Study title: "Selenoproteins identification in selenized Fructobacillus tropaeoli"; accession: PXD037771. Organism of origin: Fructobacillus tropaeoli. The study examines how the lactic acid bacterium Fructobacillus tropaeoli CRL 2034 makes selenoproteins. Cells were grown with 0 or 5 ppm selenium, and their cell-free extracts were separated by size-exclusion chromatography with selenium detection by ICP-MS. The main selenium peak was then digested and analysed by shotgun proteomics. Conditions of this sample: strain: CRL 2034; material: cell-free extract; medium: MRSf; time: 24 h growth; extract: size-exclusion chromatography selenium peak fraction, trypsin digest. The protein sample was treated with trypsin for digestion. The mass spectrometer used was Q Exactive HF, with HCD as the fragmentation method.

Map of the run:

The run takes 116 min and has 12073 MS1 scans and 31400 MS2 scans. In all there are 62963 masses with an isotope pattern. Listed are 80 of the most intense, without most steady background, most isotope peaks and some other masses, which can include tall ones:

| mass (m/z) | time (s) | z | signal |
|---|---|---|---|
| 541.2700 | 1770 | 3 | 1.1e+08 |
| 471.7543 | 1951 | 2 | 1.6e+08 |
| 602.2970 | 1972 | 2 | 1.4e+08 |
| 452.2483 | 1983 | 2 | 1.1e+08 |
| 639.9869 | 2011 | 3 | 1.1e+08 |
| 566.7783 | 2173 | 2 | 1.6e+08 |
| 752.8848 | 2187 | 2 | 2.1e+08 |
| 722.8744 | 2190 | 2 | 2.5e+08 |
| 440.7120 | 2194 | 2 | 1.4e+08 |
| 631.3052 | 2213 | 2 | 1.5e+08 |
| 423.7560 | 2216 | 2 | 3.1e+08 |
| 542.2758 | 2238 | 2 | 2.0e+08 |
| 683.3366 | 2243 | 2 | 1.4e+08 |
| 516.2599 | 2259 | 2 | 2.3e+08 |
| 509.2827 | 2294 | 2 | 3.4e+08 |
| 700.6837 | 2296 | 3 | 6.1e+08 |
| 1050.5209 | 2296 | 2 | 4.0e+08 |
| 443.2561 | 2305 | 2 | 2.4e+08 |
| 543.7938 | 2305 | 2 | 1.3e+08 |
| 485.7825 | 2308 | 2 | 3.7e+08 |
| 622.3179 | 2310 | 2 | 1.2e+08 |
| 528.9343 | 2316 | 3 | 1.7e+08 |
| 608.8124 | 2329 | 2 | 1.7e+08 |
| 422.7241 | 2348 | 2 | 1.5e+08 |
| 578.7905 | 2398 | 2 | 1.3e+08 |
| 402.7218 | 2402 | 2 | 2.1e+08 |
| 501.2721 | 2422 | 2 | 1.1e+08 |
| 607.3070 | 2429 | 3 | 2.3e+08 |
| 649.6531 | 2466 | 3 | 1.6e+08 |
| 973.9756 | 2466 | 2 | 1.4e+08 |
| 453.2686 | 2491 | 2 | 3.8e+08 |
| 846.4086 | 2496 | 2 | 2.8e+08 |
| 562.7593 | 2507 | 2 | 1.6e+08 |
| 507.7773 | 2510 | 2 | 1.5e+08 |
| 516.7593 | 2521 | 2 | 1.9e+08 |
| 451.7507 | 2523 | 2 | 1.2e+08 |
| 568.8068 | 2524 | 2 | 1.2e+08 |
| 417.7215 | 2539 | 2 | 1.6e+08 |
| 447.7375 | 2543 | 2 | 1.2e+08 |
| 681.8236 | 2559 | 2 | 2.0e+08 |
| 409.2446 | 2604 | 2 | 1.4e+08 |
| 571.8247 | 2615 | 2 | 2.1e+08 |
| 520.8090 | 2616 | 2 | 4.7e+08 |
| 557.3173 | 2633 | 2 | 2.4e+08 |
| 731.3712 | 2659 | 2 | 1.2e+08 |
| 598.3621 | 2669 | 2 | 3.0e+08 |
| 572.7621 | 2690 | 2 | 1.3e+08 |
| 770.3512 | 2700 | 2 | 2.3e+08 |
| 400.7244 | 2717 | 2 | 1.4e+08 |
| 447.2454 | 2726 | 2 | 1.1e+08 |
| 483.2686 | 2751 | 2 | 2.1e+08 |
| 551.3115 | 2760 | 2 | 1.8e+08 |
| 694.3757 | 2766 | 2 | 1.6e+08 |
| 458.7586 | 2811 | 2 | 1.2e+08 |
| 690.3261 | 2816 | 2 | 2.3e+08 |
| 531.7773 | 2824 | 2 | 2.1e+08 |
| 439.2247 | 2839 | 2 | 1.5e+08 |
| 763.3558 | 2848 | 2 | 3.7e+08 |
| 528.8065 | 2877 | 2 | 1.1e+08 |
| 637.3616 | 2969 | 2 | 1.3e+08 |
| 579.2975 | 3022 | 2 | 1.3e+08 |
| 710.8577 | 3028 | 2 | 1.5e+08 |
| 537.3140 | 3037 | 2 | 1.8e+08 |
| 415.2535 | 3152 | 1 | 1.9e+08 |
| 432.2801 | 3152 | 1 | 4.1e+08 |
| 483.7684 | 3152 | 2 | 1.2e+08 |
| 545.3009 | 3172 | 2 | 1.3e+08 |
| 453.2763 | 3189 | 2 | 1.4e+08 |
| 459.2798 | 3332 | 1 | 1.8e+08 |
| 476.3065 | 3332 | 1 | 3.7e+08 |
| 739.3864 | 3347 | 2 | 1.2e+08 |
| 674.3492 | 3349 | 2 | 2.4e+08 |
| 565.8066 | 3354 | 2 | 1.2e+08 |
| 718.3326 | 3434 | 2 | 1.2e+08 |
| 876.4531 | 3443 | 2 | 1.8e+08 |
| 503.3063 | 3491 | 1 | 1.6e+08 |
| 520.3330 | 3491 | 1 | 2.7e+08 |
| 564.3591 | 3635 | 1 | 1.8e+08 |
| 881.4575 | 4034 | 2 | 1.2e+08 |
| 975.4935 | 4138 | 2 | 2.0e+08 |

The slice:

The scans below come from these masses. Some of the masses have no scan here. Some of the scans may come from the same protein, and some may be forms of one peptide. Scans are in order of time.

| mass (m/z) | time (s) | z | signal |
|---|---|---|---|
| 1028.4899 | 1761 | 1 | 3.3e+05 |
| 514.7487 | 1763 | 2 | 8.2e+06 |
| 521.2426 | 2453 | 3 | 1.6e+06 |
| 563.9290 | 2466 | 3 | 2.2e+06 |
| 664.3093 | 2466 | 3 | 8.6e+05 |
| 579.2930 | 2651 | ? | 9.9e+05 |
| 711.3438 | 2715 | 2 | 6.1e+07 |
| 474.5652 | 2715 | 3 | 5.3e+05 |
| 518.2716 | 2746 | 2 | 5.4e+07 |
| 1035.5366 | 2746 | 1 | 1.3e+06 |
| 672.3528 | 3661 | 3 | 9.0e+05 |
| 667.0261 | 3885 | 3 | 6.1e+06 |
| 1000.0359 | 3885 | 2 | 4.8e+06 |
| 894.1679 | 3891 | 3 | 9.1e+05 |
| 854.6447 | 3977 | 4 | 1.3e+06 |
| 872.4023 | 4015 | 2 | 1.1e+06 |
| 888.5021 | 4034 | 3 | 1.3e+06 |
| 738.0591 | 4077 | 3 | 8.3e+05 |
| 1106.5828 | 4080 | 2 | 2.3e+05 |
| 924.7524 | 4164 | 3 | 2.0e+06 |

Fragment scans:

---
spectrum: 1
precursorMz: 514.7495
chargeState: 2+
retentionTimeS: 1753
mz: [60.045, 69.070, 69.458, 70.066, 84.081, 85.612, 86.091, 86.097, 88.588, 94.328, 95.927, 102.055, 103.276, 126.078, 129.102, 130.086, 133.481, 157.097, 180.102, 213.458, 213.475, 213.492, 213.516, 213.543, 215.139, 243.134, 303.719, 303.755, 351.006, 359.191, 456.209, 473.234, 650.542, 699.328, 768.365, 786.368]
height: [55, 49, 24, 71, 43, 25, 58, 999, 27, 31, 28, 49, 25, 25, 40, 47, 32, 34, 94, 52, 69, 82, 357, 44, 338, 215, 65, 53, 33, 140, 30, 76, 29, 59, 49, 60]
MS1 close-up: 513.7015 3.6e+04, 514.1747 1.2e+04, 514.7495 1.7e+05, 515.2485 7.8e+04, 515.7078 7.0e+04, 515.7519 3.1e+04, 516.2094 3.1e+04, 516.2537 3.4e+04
Fragment annotation:
359.191 → y3 +PDK
473.234 → y4 +N
699.328 → y6 +PE
243.134 → b2 +IE
129.102 → y1-H2O
130.086 → y1-NH3
456.209 → y4-NH3
215.139 → a2
60.045 → immonium S
70.066 → immonium P
84.081 → immonium K-NH3
86.097 → immonium L/I
102.055 → immonium E
Interpretation: IESPENPDK (high)
From: DNA-directed RNA polymerase subunit beta (rpoB, A0A3F3HHE0)

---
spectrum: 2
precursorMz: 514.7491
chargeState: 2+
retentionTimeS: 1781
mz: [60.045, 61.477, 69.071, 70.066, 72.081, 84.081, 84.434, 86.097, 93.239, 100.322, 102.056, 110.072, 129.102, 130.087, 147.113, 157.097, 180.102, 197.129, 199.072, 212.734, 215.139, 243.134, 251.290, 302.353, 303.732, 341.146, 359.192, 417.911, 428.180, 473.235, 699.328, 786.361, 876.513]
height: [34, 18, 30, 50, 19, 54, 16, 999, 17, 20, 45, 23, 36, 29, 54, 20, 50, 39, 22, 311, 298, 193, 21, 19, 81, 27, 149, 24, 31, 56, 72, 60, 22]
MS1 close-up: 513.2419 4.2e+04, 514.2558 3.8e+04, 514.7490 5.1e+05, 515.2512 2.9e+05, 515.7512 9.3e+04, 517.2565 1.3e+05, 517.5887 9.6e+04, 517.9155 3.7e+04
Same precursor as scan 1 and at about the same time. Recurring here: scan 1's b2, y3, y4 and y6.
Fragment annotation:
147.113 → y1 +K
359.192 → y3 +PD
473.235 → y4 +N
699.328 → y6 +PE
786.361 → y7 +S
243.134 → b2 +IE
129.102 → y1-H2O
130.087 → y1-NH3
215.139 → a2
341.146 → internal PEN
428.180 → internal SPEN
60.045 → immonium S
70.066 → immonium P
84.081 → immonium K-NH3
86.097 → immonium L/I
102.056 → immonium E
Interpretation: IESPENPDK (high)
From: DNA-directed RNA polymerase subunit beta (rpoB, A0A3F3HHE0)

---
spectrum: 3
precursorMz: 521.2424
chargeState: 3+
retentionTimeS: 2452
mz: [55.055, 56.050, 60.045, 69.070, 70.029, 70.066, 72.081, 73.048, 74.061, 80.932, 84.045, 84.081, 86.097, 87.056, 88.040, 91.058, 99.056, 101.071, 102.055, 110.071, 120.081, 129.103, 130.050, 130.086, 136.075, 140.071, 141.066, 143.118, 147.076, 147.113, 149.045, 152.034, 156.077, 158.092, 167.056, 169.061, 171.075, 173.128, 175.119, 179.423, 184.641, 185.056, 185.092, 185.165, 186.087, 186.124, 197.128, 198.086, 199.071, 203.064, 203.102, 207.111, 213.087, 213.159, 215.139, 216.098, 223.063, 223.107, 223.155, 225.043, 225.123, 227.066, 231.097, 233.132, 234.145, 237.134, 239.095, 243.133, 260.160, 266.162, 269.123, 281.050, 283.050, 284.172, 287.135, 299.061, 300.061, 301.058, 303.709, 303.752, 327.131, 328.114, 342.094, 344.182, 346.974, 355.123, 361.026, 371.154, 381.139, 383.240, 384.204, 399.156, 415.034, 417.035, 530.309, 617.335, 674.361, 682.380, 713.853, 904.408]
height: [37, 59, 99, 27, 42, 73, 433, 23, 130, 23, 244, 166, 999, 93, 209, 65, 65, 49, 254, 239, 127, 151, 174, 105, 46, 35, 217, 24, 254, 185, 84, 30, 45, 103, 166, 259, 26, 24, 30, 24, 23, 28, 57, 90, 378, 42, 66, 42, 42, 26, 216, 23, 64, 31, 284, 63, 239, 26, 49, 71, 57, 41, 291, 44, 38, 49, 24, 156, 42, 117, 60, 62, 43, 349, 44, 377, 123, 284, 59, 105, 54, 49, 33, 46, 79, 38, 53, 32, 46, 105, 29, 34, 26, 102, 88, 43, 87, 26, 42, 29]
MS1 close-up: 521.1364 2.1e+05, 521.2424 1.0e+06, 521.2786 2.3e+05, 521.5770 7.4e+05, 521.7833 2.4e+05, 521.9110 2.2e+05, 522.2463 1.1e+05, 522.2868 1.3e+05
Fragment annotation:
147.113 → y1 +K
74.061 → y1^2+
284.172 → y2 +H
383.240 → y3 +V
530.309 → y4 +F
617.335 → y5 +S
674.361 → y6 +G
904.408 → y8 +DD
186.087 → b2 +AN
287.135 → b3 +T
129.103 → y1-H2O
130.086 → y1-NH3
266.162 → y2-H2O
169.061 → b2-NH3
269.123 → b3-H2O
158.092 → a2
344.182 → internal TEL
384.204 → internal FVH
60.045 → immonium S
72.081 → immonium V
84.045 → immonium E-H2O
84.081 → immonium K-NH3
86.097 → immonium L/I
87.056 → immonium N
88.040 → immonium D
102.055 → immonium E
110.071 → immonium H
120.081 → immonium F
Interpretation: ANTELEDDGSFVHK (high)
From: DNA-directed RNA polymerase subunit beta (rpoB, A0A3F3HHE0)

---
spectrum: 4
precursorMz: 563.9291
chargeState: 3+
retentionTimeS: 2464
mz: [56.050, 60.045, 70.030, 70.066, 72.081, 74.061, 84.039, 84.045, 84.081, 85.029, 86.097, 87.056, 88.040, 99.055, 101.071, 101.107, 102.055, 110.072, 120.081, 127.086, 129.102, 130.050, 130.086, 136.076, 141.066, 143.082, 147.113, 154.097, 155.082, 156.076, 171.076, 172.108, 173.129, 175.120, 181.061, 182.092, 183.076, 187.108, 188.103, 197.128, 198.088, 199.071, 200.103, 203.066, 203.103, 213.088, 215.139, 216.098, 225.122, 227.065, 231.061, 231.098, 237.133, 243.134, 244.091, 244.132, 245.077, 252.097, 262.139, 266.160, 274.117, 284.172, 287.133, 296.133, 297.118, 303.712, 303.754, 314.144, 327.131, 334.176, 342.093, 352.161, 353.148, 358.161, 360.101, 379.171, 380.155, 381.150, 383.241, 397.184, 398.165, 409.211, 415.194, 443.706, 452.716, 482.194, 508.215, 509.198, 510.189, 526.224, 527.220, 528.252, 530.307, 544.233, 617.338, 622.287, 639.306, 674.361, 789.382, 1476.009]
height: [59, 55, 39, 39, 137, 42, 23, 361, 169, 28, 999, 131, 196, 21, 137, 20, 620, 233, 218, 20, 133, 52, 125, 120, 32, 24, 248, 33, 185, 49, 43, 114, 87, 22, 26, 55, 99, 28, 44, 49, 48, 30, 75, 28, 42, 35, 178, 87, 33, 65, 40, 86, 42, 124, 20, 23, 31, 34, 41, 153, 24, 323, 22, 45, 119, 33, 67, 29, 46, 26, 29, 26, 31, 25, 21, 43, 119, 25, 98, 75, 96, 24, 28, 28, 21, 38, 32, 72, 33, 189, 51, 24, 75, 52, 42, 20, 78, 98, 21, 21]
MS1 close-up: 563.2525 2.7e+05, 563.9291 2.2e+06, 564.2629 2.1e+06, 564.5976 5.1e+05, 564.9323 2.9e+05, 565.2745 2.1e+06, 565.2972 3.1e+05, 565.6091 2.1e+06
Against scan 3, the neutral mass is about 128.06 Da heavier. The peaks in common include scan 3's y1, y1^2+, y2, y3, y4, y5 and y6. Moved by the same mass: scan 3's b2 to 314.144 (b3 here), b3 to 415.194 (b4 here).
Fragment annotation:
147.113 → y1 +K
74.061 → y1^2+
284.172 → y2 +H
383.241 → y3 +V
530.307 → y4 +F
617.338 → y5 +S
674.361 → y6 +G
789.382 → y7 +D
452.716 → y8^2+ +D
200.103 → b2 +QA
314.144 → b3 +N
415.194 → b4 +T
544.233 → b5 +E
129.102 → y1-H2O
130.086 → y1-NH3
266.160 → y2-H2O
443.706 → y8-H2O^2+
182.092 → b2-H2O
183.076 → b2-NH3
296.133 → b3-H2O
297.118 → b3-NH3
397.184 → b4-H2O
398.165 → b4-NH3
526.224 → b5-H2O
639.306 → b6-H2O
101.071 → a1
172.108 → a2
188.103 → internal NT-CO
198.088 → internal NT-H2O
203.066 → internal DD-CO
203.103 → internal TE-CO
213.088 → internal TE-H2O
215.139 → internal EL-CO
216.098 → internal NT
225.122 → internal EL-H2O
227.065 → internal ED-H2O
231.061 → internal DD
231.098 → internal TE
237.133 → internal VH
243.134 → internal EL
245.077 → internal ED
287.133 → internal ANT
334.176 → internal SFV
342.093 → internal EDD-H2O
358.161 → internal LED
360.101 → internal EDD
60.045 → immonium S
72.081 → immonium V
84.045 → immonium E-H2O
84.081 → immonium K-NH3
86.097 → immonium L/I
87.056 → immonium N
88.040 → immonium D
101.107 → immonium K
102.055 → immonium E
110.072 → immonium H
120.081 → immonium F
Interpretation: QANTELEDDGSFVHK (high)
From: DNA-directed RNA polymerase subunit beta (rpoB, A0A3F3HHE0)

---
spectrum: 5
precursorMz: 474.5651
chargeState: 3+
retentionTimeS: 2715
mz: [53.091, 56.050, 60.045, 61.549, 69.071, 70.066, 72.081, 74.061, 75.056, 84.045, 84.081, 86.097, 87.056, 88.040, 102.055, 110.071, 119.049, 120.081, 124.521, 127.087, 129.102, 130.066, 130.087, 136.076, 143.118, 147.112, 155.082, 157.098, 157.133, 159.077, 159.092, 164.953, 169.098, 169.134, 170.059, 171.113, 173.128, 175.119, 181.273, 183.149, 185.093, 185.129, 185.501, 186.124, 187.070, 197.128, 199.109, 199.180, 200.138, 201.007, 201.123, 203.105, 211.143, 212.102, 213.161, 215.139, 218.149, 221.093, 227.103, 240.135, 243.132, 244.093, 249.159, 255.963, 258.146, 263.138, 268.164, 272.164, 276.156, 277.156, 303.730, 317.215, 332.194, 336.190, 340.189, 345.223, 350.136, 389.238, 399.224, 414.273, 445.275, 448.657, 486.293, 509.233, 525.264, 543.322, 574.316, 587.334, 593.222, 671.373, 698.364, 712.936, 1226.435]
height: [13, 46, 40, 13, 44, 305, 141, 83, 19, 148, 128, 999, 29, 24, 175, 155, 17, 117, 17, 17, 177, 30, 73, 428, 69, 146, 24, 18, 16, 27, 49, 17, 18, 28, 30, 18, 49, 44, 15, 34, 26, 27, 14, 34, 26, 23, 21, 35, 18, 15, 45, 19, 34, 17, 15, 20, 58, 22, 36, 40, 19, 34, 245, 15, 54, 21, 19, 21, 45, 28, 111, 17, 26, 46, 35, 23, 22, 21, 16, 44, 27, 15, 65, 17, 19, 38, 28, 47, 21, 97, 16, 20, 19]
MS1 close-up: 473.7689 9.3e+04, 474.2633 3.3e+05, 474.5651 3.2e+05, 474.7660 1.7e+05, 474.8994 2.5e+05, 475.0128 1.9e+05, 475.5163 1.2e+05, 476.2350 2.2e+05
Fragment annotation:
147.112 → y1 +K
74.061 → y1^2+
276.156 → y2 +E
389.238 → y3 +I
486.293 → y4 +P
587.334 → y5 +T
221.093 → b2 +YG
350.136 → b3 +E
593.222 → b5 +EN
129.102 → y1-H2O
130.087 → y1-NH3
258.146 → y2-H2O
130.066 → y2-NH3^2+
698.364 → y6-H2O
159.077 → internal GE-CO
171.113 → internal TP-CO
183.149 → internal PI-CO
187.070 → internal GE
199.109 → internal TP
211.143 → internal PI
215.139 → internal IE-CO
243.132 → internal IE
244.093 → internal EN
340.189 → internal PIE
70.066 → immonium P
84.045 → immonium E-H2O
84.081 → immonium K-NH3
86.097 → immonium L/I
87.056 → immonium N
102.055 → immonium E
136.076 → immonium Y
Interpretation: YGEENIETPIEK (high)
From: DNA-directed RNA polymerase subunit beta (rpoB, A0A3F3HHE0)

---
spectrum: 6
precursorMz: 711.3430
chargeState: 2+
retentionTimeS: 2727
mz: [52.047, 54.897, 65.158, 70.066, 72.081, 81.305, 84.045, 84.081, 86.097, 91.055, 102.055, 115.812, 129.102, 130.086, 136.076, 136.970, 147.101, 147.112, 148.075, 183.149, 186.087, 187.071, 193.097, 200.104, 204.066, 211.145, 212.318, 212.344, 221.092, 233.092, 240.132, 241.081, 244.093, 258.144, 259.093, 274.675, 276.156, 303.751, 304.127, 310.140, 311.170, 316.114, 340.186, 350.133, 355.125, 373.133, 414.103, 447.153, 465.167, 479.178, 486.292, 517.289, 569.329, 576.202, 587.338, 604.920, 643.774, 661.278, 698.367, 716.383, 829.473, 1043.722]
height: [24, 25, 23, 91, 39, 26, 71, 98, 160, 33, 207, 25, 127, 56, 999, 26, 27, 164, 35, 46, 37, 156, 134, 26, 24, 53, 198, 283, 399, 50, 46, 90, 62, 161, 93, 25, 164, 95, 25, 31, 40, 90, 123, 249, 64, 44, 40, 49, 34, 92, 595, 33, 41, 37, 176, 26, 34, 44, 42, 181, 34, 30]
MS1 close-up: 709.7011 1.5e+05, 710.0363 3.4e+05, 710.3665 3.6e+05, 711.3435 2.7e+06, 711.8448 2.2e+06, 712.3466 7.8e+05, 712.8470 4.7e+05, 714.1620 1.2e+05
Same neutral mass as scan 5, in a different charge state and at about the same time. The peaks in common include that scan's b2, b3, y1, y2, y4 and y5.
Fragment annotation:
147.112 → y1 +K
276.156 → y2 +E
486.292 → y4 +PI
587.338 → y5 +T
716.383 → y6 +E
829.473 → y7 +I
221.092 → b2 +YG
350.133 → b3 +E
479.178 → b4 +E
129.102 → y1-H2O
130.086 → y1-NH3
258.144 → y2-H2O
569.329 → y5-H2O
698.367 → y6-H2O
576.202 → b5-NH3
193.097 → a2
183.149 → internal PI-CO
187.071 → internal GE
211.145 → internal PI
241.081 → internal EE-H2O
244.093 → internal EN
259.093 → internal EE
316.114 → internal GEE
340.186 → internal PIE
355.125 → internal EEN-H2O
373.133 → internal EEN
70.066 → immonium P
84.045 → immonium E-H2O
84.081 → immonium K-NH3
86.097 → immonium L/I
102.055 → immonium E
136.076 → immonium Y
Interpretation: YGEENIETPIEK (high)
From: DNA-directed RNA polymerase subunit beta (rpoB, A0A3F3HHE0)

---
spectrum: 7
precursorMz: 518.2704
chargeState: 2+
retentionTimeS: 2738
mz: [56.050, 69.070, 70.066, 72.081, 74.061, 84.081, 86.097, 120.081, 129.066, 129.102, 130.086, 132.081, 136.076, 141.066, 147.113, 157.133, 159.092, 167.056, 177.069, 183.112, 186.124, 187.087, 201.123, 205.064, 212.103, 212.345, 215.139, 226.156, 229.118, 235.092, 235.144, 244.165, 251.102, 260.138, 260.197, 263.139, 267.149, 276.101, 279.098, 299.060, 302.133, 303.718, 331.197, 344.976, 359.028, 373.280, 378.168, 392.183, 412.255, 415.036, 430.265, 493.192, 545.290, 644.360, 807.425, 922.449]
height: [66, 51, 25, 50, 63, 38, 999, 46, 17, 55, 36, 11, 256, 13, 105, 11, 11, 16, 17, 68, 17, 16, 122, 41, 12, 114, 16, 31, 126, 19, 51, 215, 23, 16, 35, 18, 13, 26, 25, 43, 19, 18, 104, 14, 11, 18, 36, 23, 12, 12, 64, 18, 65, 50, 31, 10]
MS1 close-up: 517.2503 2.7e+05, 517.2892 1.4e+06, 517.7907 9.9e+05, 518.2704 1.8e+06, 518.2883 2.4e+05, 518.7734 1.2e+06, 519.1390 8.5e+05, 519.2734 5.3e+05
Fragment annotation:
147.113 → y1 +K
244.165 → y2 +P
331.197 → y3 +S
430.265 → y4 +V
545.290 → y5 +D
644.360 → y6 +V
807.425 → y7 +Y
922.449 → y8 +D
229.118 → b2 +ID
392.183 → b3 +Y
129.102 → y1-H2O
130.086 → y1-NH3
226.156 → y2-H2O
412.255 → y4-H2O
201.123 → a2
235.144 → internal YV-CO
251.102 → internal DY-CO
263.139 → internal YV
279.098 → internal DY
302.133 → internal DVS
378.168 → internal DYV
493.192 → internal DYVD
70.066 → immonium P
72.081 → immonium V
84.081 → immonium K-NH3
86.097 → immonium L/I
136.076 → immonium Y
Interpretation: IDYVDVSPK (high)
From: DNA-directed RNA polymerase subunit beta (rpoB, A0A3F3HHE0)

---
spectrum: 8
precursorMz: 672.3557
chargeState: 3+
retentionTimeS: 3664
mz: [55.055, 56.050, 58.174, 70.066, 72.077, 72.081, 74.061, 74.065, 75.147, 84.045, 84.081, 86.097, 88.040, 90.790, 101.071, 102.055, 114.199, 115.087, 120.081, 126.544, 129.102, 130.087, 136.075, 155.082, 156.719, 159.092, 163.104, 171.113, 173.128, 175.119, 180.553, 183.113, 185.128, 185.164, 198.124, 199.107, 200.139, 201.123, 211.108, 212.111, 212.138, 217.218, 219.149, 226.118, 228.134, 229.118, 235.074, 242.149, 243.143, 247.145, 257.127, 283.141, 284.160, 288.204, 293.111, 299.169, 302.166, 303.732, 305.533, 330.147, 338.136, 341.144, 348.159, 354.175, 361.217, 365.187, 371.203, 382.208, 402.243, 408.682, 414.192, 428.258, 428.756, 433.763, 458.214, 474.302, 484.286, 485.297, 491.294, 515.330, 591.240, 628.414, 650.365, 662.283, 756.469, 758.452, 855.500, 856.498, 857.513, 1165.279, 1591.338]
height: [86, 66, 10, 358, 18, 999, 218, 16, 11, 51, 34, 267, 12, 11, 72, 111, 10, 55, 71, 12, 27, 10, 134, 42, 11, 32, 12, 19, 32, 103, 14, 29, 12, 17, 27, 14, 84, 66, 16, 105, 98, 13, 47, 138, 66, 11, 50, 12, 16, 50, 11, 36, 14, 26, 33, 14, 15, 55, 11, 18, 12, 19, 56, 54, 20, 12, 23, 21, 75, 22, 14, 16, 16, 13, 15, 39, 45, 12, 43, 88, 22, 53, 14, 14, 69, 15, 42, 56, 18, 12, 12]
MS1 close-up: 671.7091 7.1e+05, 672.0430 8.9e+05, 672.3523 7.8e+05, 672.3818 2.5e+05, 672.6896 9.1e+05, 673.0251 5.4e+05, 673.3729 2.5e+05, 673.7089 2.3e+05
Fragment annotation:
175.119 → y1 +R
288.204 → y2 +I
402.243 → y3 +N
515.330 → y4 +I
628.414 → y5 +L
756.469 → y6 +Q
491.294 → y8^2+ +PQ
235.074 → b2 +M[Oxidation]S
348.159 → b3 +I
591.240 → b5 +QD
662.283 → b6 +A
284.160 → b3-CH4SO
330.147 → b3-H2O
458.214 → b4-H2O
171.113 → internal TP-CO
173.128 → internal SI-CO
183.113 → internal SI-H2O
198.124 → internal PQ-CO
199.107 → internal TP
200.139 → internal IN-CO
201.123 → internal SI
226.118 → internal PQ
228.134 → internal IN
242.149 → internal IQ
354.175 → internal PQQ
70.066 → immonium P
72.081 → immonium V
74.061 → immonium T
84.045 → immonium Q-NH3
86.097 → immonium L/I
88.040 → immonium D
101.071 → immonium Q
Interpretation: M[Oxidation]SIQDAATVTPQQLINIR (high)
From: DNA-directed RNA polymerase subunit beta (rpoB, A0A3F3HHE0)

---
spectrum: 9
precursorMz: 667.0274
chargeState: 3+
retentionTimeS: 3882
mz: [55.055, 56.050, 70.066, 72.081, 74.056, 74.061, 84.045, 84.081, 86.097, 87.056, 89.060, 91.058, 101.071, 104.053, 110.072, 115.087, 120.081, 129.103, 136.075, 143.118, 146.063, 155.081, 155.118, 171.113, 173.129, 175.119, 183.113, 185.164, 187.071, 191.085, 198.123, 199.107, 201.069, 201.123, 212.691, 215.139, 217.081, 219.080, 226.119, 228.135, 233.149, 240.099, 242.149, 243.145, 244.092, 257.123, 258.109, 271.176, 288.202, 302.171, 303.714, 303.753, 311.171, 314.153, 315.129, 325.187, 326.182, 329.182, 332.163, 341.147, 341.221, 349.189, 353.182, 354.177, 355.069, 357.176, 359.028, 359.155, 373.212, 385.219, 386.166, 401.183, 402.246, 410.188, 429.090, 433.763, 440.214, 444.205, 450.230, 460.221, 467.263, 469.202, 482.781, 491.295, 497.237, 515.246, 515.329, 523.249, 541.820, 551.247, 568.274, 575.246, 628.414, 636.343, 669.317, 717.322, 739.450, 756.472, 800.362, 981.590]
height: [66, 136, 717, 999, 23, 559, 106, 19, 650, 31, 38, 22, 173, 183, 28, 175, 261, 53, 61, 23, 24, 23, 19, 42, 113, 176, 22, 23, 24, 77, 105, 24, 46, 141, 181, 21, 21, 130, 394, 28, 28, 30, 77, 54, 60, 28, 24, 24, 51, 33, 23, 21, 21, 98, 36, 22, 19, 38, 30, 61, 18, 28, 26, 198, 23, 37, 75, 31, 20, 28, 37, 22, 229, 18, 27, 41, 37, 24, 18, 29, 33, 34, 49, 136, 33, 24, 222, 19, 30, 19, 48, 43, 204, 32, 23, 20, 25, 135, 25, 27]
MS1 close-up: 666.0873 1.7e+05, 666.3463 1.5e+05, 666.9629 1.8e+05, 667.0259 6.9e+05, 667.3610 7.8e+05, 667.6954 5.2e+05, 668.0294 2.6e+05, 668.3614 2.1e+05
Compared with scan 8, the neutral mass is about 15.98 Da lighter. Recurring here: that scan's y1, y2, y3, y4, y5, y6 and y8^2+. Moved by the same mass: scan 8's b5 to 575.246.
Fragment annotation:
175.119 → y1 +R
288.202 → y2 +I
402.246 → y3 +N
515.329 → y4 +I
628.414 → y5 +L
756.472 → y6 +Q
981.590 → y8 +PQ
491.295 → y8^2+
541.820 → y9^2+ +T
219.080 → b2 +MS
332.163 → b3 +I
460.221 → b4 +Q
575.246 → b5 +D
717.322 → b7 +AA
271.176 → y2-NH3
385.219 → y3-NH3
739.450 → y6-NH3
482.781 → y8-NH3^2+
201.069 → b2-H2O
314.153 → b3-H2O
800.362 → b8-H2O
191.085 → a2
171.113 → internal TP-CO
173.129 → internal SI-CO
183.113 → internal SI-H2O
187.071 → internal DA
198.123 → internal PQ-CO
199.107 → internal TP
201.123 → internal SI
226.119 → internal PQ
228.135 → internal IN
242.149 → internal IQ
244.092 → internal QD
257.123 → internal QQ
258.109 → internal DAA
302.171 → internal TVT
311.171 → internal SIQ-H2O
315.129 → internal QDA
329.182 → internal SIQ
341.221 → internal LIN
354.177 → internal PQQ
357.176 → internal IQD
359.155 → internal DAAT
386.166 → internal QDAA
467.263 → internal PQQL
70.066 → immonium P
72.081 → immonium V
74.061 → immonium T
84.045 → immonium Q-NH3
86.097 → immonium L/I
87.056 → immonium N
101.071 → immonium Q
104.053 → immonium M
Interpretation: MSIQDAATVTPQQLINIR (high)
From: DNA-directed RNA polymerase subunit beta (rpoB, A0A3F3HHE0)

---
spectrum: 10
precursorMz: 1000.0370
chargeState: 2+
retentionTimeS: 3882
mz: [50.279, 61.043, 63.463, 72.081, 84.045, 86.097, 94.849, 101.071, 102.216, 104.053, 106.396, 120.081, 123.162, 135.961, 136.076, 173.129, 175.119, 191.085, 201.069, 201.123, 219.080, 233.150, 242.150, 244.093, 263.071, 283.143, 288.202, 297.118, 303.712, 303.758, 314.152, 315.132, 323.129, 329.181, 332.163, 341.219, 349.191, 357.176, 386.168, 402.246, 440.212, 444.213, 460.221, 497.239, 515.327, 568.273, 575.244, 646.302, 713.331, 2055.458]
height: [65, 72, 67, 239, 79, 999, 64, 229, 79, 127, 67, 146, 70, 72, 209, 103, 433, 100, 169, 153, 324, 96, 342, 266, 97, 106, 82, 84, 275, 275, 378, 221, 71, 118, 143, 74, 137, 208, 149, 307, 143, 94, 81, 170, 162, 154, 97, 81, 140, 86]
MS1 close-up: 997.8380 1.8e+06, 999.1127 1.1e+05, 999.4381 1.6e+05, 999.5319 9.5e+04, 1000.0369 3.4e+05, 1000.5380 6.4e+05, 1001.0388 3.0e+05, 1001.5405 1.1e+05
Same neutral mass as scan 9, in a different charge state and at about the same time. Recurring here: that scan's b2, b3, b4, b5, y1, y2, y3 and y4.
Fragment annotation:
175.119 → y1 +R
288.202 → y2 +I
402.246 → y3 +N
515.327 → y4 +I
219.080 → b2 +MS
332.163 → b3 +I
460.221 → b4 +Q
575.244 → b5 +D
201.069 → b2-H2O
314.152 → b3-H2O
191.085 → a2
173.129 → internal SI-CO
201.123 → internal SI
242.150 → internal IQ
244.093 → internal QD
315.132 → internal QDA
329.181 → internal SIQ
341.219 → internal LIN
357.176 → internal IQD
386.168 → internal QDAA
72.081 → immonium V
84.045 → immonium Q-NH3
86.097 → immonium L/I
101.071 → immonium Q
104.053 → immonium M
Interpretation: MSIQDAATVTPQQLINIR (fairly high)
From: DNA-directed RNA polymerase subunit beta (rpoB, A0A3F3HHE0)

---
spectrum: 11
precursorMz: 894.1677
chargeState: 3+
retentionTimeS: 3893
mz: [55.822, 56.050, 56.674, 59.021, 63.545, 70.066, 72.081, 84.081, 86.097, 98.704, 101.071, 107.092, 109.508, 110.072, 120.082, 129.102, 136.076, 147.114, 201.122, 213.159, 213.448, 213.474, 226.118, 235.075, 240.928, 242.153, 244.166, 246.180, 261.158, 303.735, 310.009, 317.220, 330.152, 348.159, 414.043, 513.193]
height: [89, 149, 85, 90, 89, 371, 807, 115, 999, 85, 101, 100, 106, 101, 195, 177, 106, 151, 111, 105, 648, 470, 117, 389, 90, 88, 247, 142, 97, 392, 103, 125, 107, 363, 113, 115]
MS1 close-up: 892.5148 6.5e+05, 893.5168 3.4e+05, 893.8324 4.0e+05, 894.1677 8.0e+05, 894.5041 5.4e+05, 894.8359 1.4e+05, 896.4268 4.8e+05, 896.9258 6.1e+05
Fragment annotation:
147.114 → y1 +K
246.180 → y2 +V
317.220 → y3 +A
244.166 → y5^2+ +VA
235.075 → b2 +M[Oxidation]S
348.159 → b3 +I
129.102 → y1-H2O
330.152 → b3-H2O
201.122 → internal SI
226.118 → internal PQ
70.066 → immonium P
72.081 → immonium V
84.081 → immonium K-NH3
86.097 → immonium L/I
101.071 → immonium Q
Interpretation: M[Oxidation]SIQDAATVTPQQLINIRPVVAAVK isolated at M+1 (low)
From: DNA-directed RNA polymerase subunit beta (rpoB, A0A3F3HHE0), if the peptide is right

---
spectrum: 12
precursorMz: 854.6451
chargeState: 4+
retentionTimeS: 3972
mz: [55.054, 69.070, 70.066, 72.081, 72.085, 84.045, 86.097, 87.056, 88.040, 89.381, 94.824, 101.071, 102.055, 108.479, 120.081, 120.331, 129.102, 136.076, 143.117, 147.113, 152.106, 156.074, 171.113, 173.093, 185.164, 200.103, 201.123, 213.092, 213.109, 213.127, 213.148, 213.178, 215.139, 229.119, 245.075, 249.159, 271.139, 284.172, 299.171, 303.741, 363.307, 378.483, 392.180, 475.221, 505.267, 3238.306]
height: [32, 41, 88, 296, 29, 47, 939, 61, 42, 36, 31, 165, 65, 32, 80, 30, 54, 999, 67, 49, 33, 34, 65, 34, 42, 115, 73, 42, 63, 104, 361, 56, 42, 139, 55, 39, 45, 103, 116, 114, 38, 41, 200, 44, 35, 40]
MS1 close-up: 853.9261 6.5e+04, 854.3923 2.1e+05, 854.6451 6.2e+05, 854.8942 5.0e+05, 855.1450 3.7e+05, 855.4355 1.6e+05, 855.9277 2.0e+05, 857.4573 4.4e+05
Fragment annotation:
147.113 → y1 +K
284.172 → y2 +H
229.119 → b2 +ID
392.180 → b3 +Y
505.267 → b4 +L
129.102 → y1-H2O
201.123 → a2
143.117 → internal VA-CO
171.113 → internal VA
173.093 → internal TA
200.103 → internal AQ
215.139 → internal LT
245.075 → internal DE
271.139 → internal AQA
299.171 → internal VAQ
72.081 → immonium V
84.045 → immonium E-H2O
86.097 → immonium L/I
87.056 → immonium N
88.040 → immonium D
101.071 → immonium Q
102.055 → immonium E
120.081 → immonium F
136.076 → immonium Y
Interpretation: IDYLTADEEDNYIVAQANTELEDDGSFVHK isolated at M+1 (low)
From: DNA-directed RNA polymerase subunit beta (rpoB, A0A3F3HHE0), if the peptide is right

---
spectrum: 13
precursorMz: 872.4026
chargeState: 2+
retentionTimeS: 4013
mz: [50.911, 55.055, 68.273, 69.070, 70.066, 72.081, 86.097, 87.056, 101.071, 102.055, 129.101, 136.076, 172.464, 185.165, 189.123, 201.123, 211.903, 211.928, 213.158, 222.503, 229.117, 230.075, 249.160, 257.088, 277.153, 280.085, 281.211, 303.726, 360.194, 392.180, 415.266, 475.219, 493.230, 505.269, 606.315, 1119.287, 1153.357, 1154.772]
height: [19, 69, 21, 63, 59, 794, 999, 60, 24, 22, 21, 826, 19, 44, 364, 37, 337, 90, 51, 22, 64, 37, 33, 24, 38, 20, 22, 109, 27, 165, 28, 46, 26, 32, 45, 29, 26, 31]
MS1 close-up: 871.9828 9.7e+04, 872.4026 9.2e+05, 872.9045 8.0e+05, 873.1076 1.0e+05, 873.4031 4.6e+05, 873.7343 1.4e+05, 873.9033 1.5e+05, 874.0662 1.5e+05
Fragment annotation:
189.123 → y2 +VA
229.117 → b2 +ID
392.180 → b3 +Y
505.269 → b4 +L
606.315 → b5 +T
201.123 → a2
185.165 → internal IV-CO
213.158 → internal IV
230.075 → internal DN
249.160 → internal YL-CO
277.153 → internal YL
493.230 → internal DYLT
72.081 → immonium V
86.097 → immonium L/I
87.056 → immonium N
102.055 → immonium E
136.076 → immonium Y
Interpretation: IDYLTADEEDNYIVA (medium)
From: DNA-directed RNA polymerase subunit beta (rpoB, A0A3F3HHE0), if the peptide is right

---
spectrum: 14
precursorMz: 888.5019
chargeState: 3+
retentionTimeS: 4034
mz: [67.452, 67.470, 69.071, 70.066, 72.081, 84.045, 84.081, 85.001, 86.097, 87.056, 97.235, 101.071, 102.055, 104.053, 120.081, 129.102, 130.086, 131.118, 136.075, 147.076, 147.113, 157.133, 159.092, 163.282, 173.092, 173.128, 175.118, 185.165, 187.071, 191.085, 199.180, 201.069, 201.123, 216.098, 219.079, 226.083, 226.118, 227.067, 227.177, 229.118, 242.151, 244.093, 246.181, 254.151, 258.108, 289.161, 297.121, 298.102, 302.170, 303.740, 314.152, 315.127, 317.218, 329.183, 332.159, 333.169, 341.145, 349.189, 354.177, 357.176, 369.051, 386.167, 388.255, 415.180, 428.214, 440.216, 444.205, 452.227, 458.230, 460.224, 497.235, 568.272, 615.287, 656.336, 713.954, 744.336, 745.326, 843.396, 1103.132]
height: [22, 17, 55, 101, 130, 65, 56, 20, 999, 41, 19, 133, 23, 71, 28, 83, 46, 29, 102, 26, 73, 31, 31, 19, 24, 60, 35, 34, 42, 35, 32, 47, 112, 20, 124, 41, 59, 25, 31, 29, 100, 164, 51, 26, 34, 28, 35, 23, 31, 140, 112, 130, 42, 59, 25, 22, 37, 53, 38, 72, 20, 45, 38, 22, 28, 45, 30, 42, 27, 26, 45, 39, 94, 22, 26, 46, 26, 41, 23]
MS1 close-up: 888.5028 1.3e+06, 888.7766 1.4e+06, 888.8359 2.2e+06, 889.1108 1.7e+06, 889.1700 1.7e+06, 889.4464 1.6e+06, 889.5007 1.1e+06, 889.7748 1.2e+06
Fragment annotation:
147.113 → y1 +K
246.181 → y2 +V
317.218 → y3 +A
388.255 → y4 +A
219.079 → b2 +MS
460.224 → b4 +IQ
129.102 → y1-H2O
130.086 → y1-NH3
201.069 → b2-H2O
314.152 → b3-H2O
191.085 → a2
242.151 → internal VAA
258.108 → internal DAA
302.170 → internal TVT
315.127 → internal QDA
329.183 → internal SIQ
354.177 → internal PQQ
357.176 → internal IQD
386.167 → internal QDAA
428.214 → internal IQDA
444.205 → internal SIQD
70.066 → immonium P
72.081 → immonium V
84.045 → immonium Q-NH3
84.081 → immonium K-NH3
86.097 → immonium L/I
87.056 → immonium N
101.071 → immonium Q
104.053 → immonium M
Interpretation: MSIQDAATVTPQQLINIRPVVAAVK (fairly high)
From: DNA-directed RNA polymerase subunit beta (rpoB, A0A3F3HHE0)

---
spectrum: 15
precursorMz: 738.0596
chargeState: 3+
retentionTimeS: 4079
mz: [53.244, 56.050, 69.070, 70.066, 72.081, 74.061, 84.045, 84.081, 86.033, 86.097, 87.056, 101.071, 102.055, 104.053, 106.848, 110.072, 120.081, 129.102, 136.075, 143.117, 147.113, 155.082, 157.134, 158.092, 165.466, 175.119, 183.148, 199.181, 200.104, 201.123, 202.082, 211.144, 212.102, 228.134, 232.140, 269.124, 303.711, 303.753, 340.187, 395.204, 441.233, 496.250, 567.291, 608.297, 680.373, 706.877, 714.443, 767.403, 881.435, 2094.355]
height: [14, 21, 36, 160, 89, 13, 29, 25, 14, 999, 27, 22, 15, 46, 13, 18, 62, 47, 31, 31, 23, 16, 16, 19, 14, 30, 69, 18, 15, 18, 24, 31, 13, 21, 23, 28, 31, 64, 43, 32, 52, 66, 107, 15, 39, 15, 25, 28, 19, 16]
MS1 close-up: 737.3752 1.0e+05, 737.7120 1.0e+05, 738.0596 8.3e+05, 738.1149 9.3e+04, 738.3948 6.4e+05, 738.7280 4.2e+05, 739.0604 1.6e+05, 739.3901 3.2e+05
Fragment annotation:
175.119 → y1 +R
232.140 → y2 +G
395.204 → y3 +Y
496.250 → y4 +T
567.291 → y5 +A
680.373 → y6 +L
767.403 → y7 +S
211.144 → b2 +PI
340.187 → b3 +E
441.233 → b4 +T
158.092 → y1-NH3
183.148 → a2
155.082 → internal GP
201.123 → internal SL
202.082 → internal NS
212.102 → internal PN
228.134 → internal NI
269.124 → internal GPN
70.066 → immonium P
74.061 → immonium T
84.045 → immonium E-H2O
86.097 → immonium L/I
87.056 → immonium N
102.055 → immonium E
136.075 → immonium Y
Interpretation: PIETPEGPNIGLINSLATYGR (high)
From: DNA-directed RNA polymerase subunit beta (rpoB, A0A3F3HHE0)

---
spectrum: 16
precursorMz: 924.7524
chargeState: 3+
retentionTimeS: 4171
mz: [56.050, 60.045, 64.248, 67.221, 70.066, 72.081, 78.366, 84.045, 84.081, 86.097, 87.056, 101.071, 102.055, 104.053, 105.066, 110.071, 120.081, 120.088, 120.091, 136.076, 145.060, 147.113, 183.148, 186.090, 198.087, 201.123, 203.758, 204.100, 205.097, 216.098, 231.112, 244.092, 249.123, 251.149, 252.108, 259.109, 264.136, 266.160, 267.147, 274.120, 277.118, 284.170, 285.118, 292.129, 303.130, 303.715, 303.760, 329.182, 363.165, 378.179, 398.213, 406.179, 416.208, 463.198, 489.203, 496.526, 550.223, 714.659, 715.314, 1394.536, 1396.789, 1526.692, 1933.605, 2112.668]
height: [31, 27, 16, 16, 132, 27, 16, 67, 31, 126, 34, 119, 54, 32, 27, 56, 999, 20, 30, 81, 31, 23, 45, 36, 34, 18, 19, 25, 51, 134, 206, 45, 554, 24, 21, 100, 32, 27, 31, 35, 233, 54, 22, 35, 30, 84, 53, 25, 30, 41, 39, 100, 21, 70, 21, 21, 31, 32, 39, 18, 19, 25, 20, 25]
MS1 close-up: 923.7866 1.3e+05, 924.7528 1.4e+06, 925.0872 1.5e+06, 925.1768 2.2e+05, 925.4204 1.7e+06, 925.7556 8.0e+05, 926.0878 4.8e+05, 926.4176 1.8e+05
Fragment annotation:
147.113 → y1 +K
284.170 → y2 +H
398.213 → y3 +N
715.314 → y6 +GEM
277.118 → b2 +EF
266.160 → y2-H2O
267.147 → y2-NH3
259.109 → b2-H2O
406.179 → b3-H2O
463.198 → b4-H2O
550.223 → b5-H2O
102.055 → a1
249.123 → a2
145.060 → internal GS
198.087 → internal SQ-H2O
201.123 → internal LS
205.097 → internal FG
216.098 → internal SQ
244.092 → internal DQ
252.108 → internal NH
274.120 → internal FGS-H2O
285.118 → internal SSQ-H2O
292.129 → internal FGS
303.130 → internal SSQ
329.182 → internal SQL
363.165 → internal SQF
60.045 → immonium S
70.066 → immonium P
84.045 → immonium E-H2O
84.081 → immonium K-NH3
86.097 → immonium L/I
87.056 → immonium N
101.071 → immonium Q
104.053 → immonium M
110.071 → immonium H
120.081 → immonium F
Interpretation: EFFGSSQLSQFMDQTNPLGEMNHK (low)
From: DNA-directed RNA polymerase subunit beta (rpoB, A0A3F3HHE0), if the peptide is right

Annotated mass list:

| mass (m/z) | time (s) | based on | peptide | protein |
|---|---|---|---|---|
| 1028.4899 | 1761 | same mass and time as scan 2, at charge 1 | IESPENPDK | rpoB |
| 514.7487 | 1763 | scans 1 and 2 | IESPENPDK | rpoB |
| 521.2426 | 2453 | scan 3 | ANTELEDDGSFVHK | rpoB |
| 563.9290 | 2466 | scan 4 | QANTELEDDGSFVHK | rpoB |
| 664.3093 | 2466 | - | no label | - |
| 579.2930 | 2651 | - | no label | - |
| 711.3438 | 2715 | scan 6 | YGEENIETPIEK | rpoB |
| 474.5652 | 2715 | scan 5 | YGEENIETPIEK | rpoB |
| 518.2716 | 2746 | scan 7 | IDYVDVSPK | rpoB |
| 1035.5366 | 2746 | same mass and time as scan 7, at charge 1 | IDYVDVSPK | rpoB |
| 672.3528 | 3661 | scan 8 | M[Oxidation]SIQDAATVTPQQLINIR | rpoB |
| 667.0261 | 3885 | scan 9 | MSIQDAATVTPQQLINIR | rpoB |
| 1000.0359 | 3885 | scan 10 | MSIQDAATVTPQQLINIR | rpoB |
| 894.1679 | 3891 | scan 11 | M[Oxidation]SIQDAATVTPQQLINIRPVVAAVK isolated at M+1 (uncertain) | rpoB, if the peptide is right |
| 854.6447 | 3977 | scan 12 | IDYLTADEEDNYIVAQANTELEDDGSFVHK isolated at M+1 (uncertain) | rpoB, if the peptide is right |
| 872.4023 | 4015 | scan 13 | IDYLTADEEDNYIVA (uncertain) | rpoB, if the peptide is right |
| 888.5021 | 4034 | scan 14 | MSIQDAATVTPQQLINIRPVVAAVK | rpoB |
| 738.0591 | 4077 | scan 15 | PIETPEGPNIGLINSLATYGR | rpoB |
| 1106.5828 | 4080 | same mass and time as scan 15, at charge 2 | PIETPEGPNIGLINSLATYGR | rpoB |
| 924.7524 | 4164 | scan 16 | EFFGSSQLSQFMDQTNPLGEMNHK (uncertain) | rpoB, if the peptide is right |

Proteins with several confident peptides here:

- Scans 1, 2, 3, 4, 5, 6, 7, 8, 9, 10, 14 and 15: 8 peptides of DNA-directed RNA polymerase subunit beta (rpoB, A0A3F3HHE0). These scans cover residues 357-365, 441-465, 522-542, 582-596 and 602-622 of its 1205 residues. Scans 11, 12, 13 and 16 may belong here too.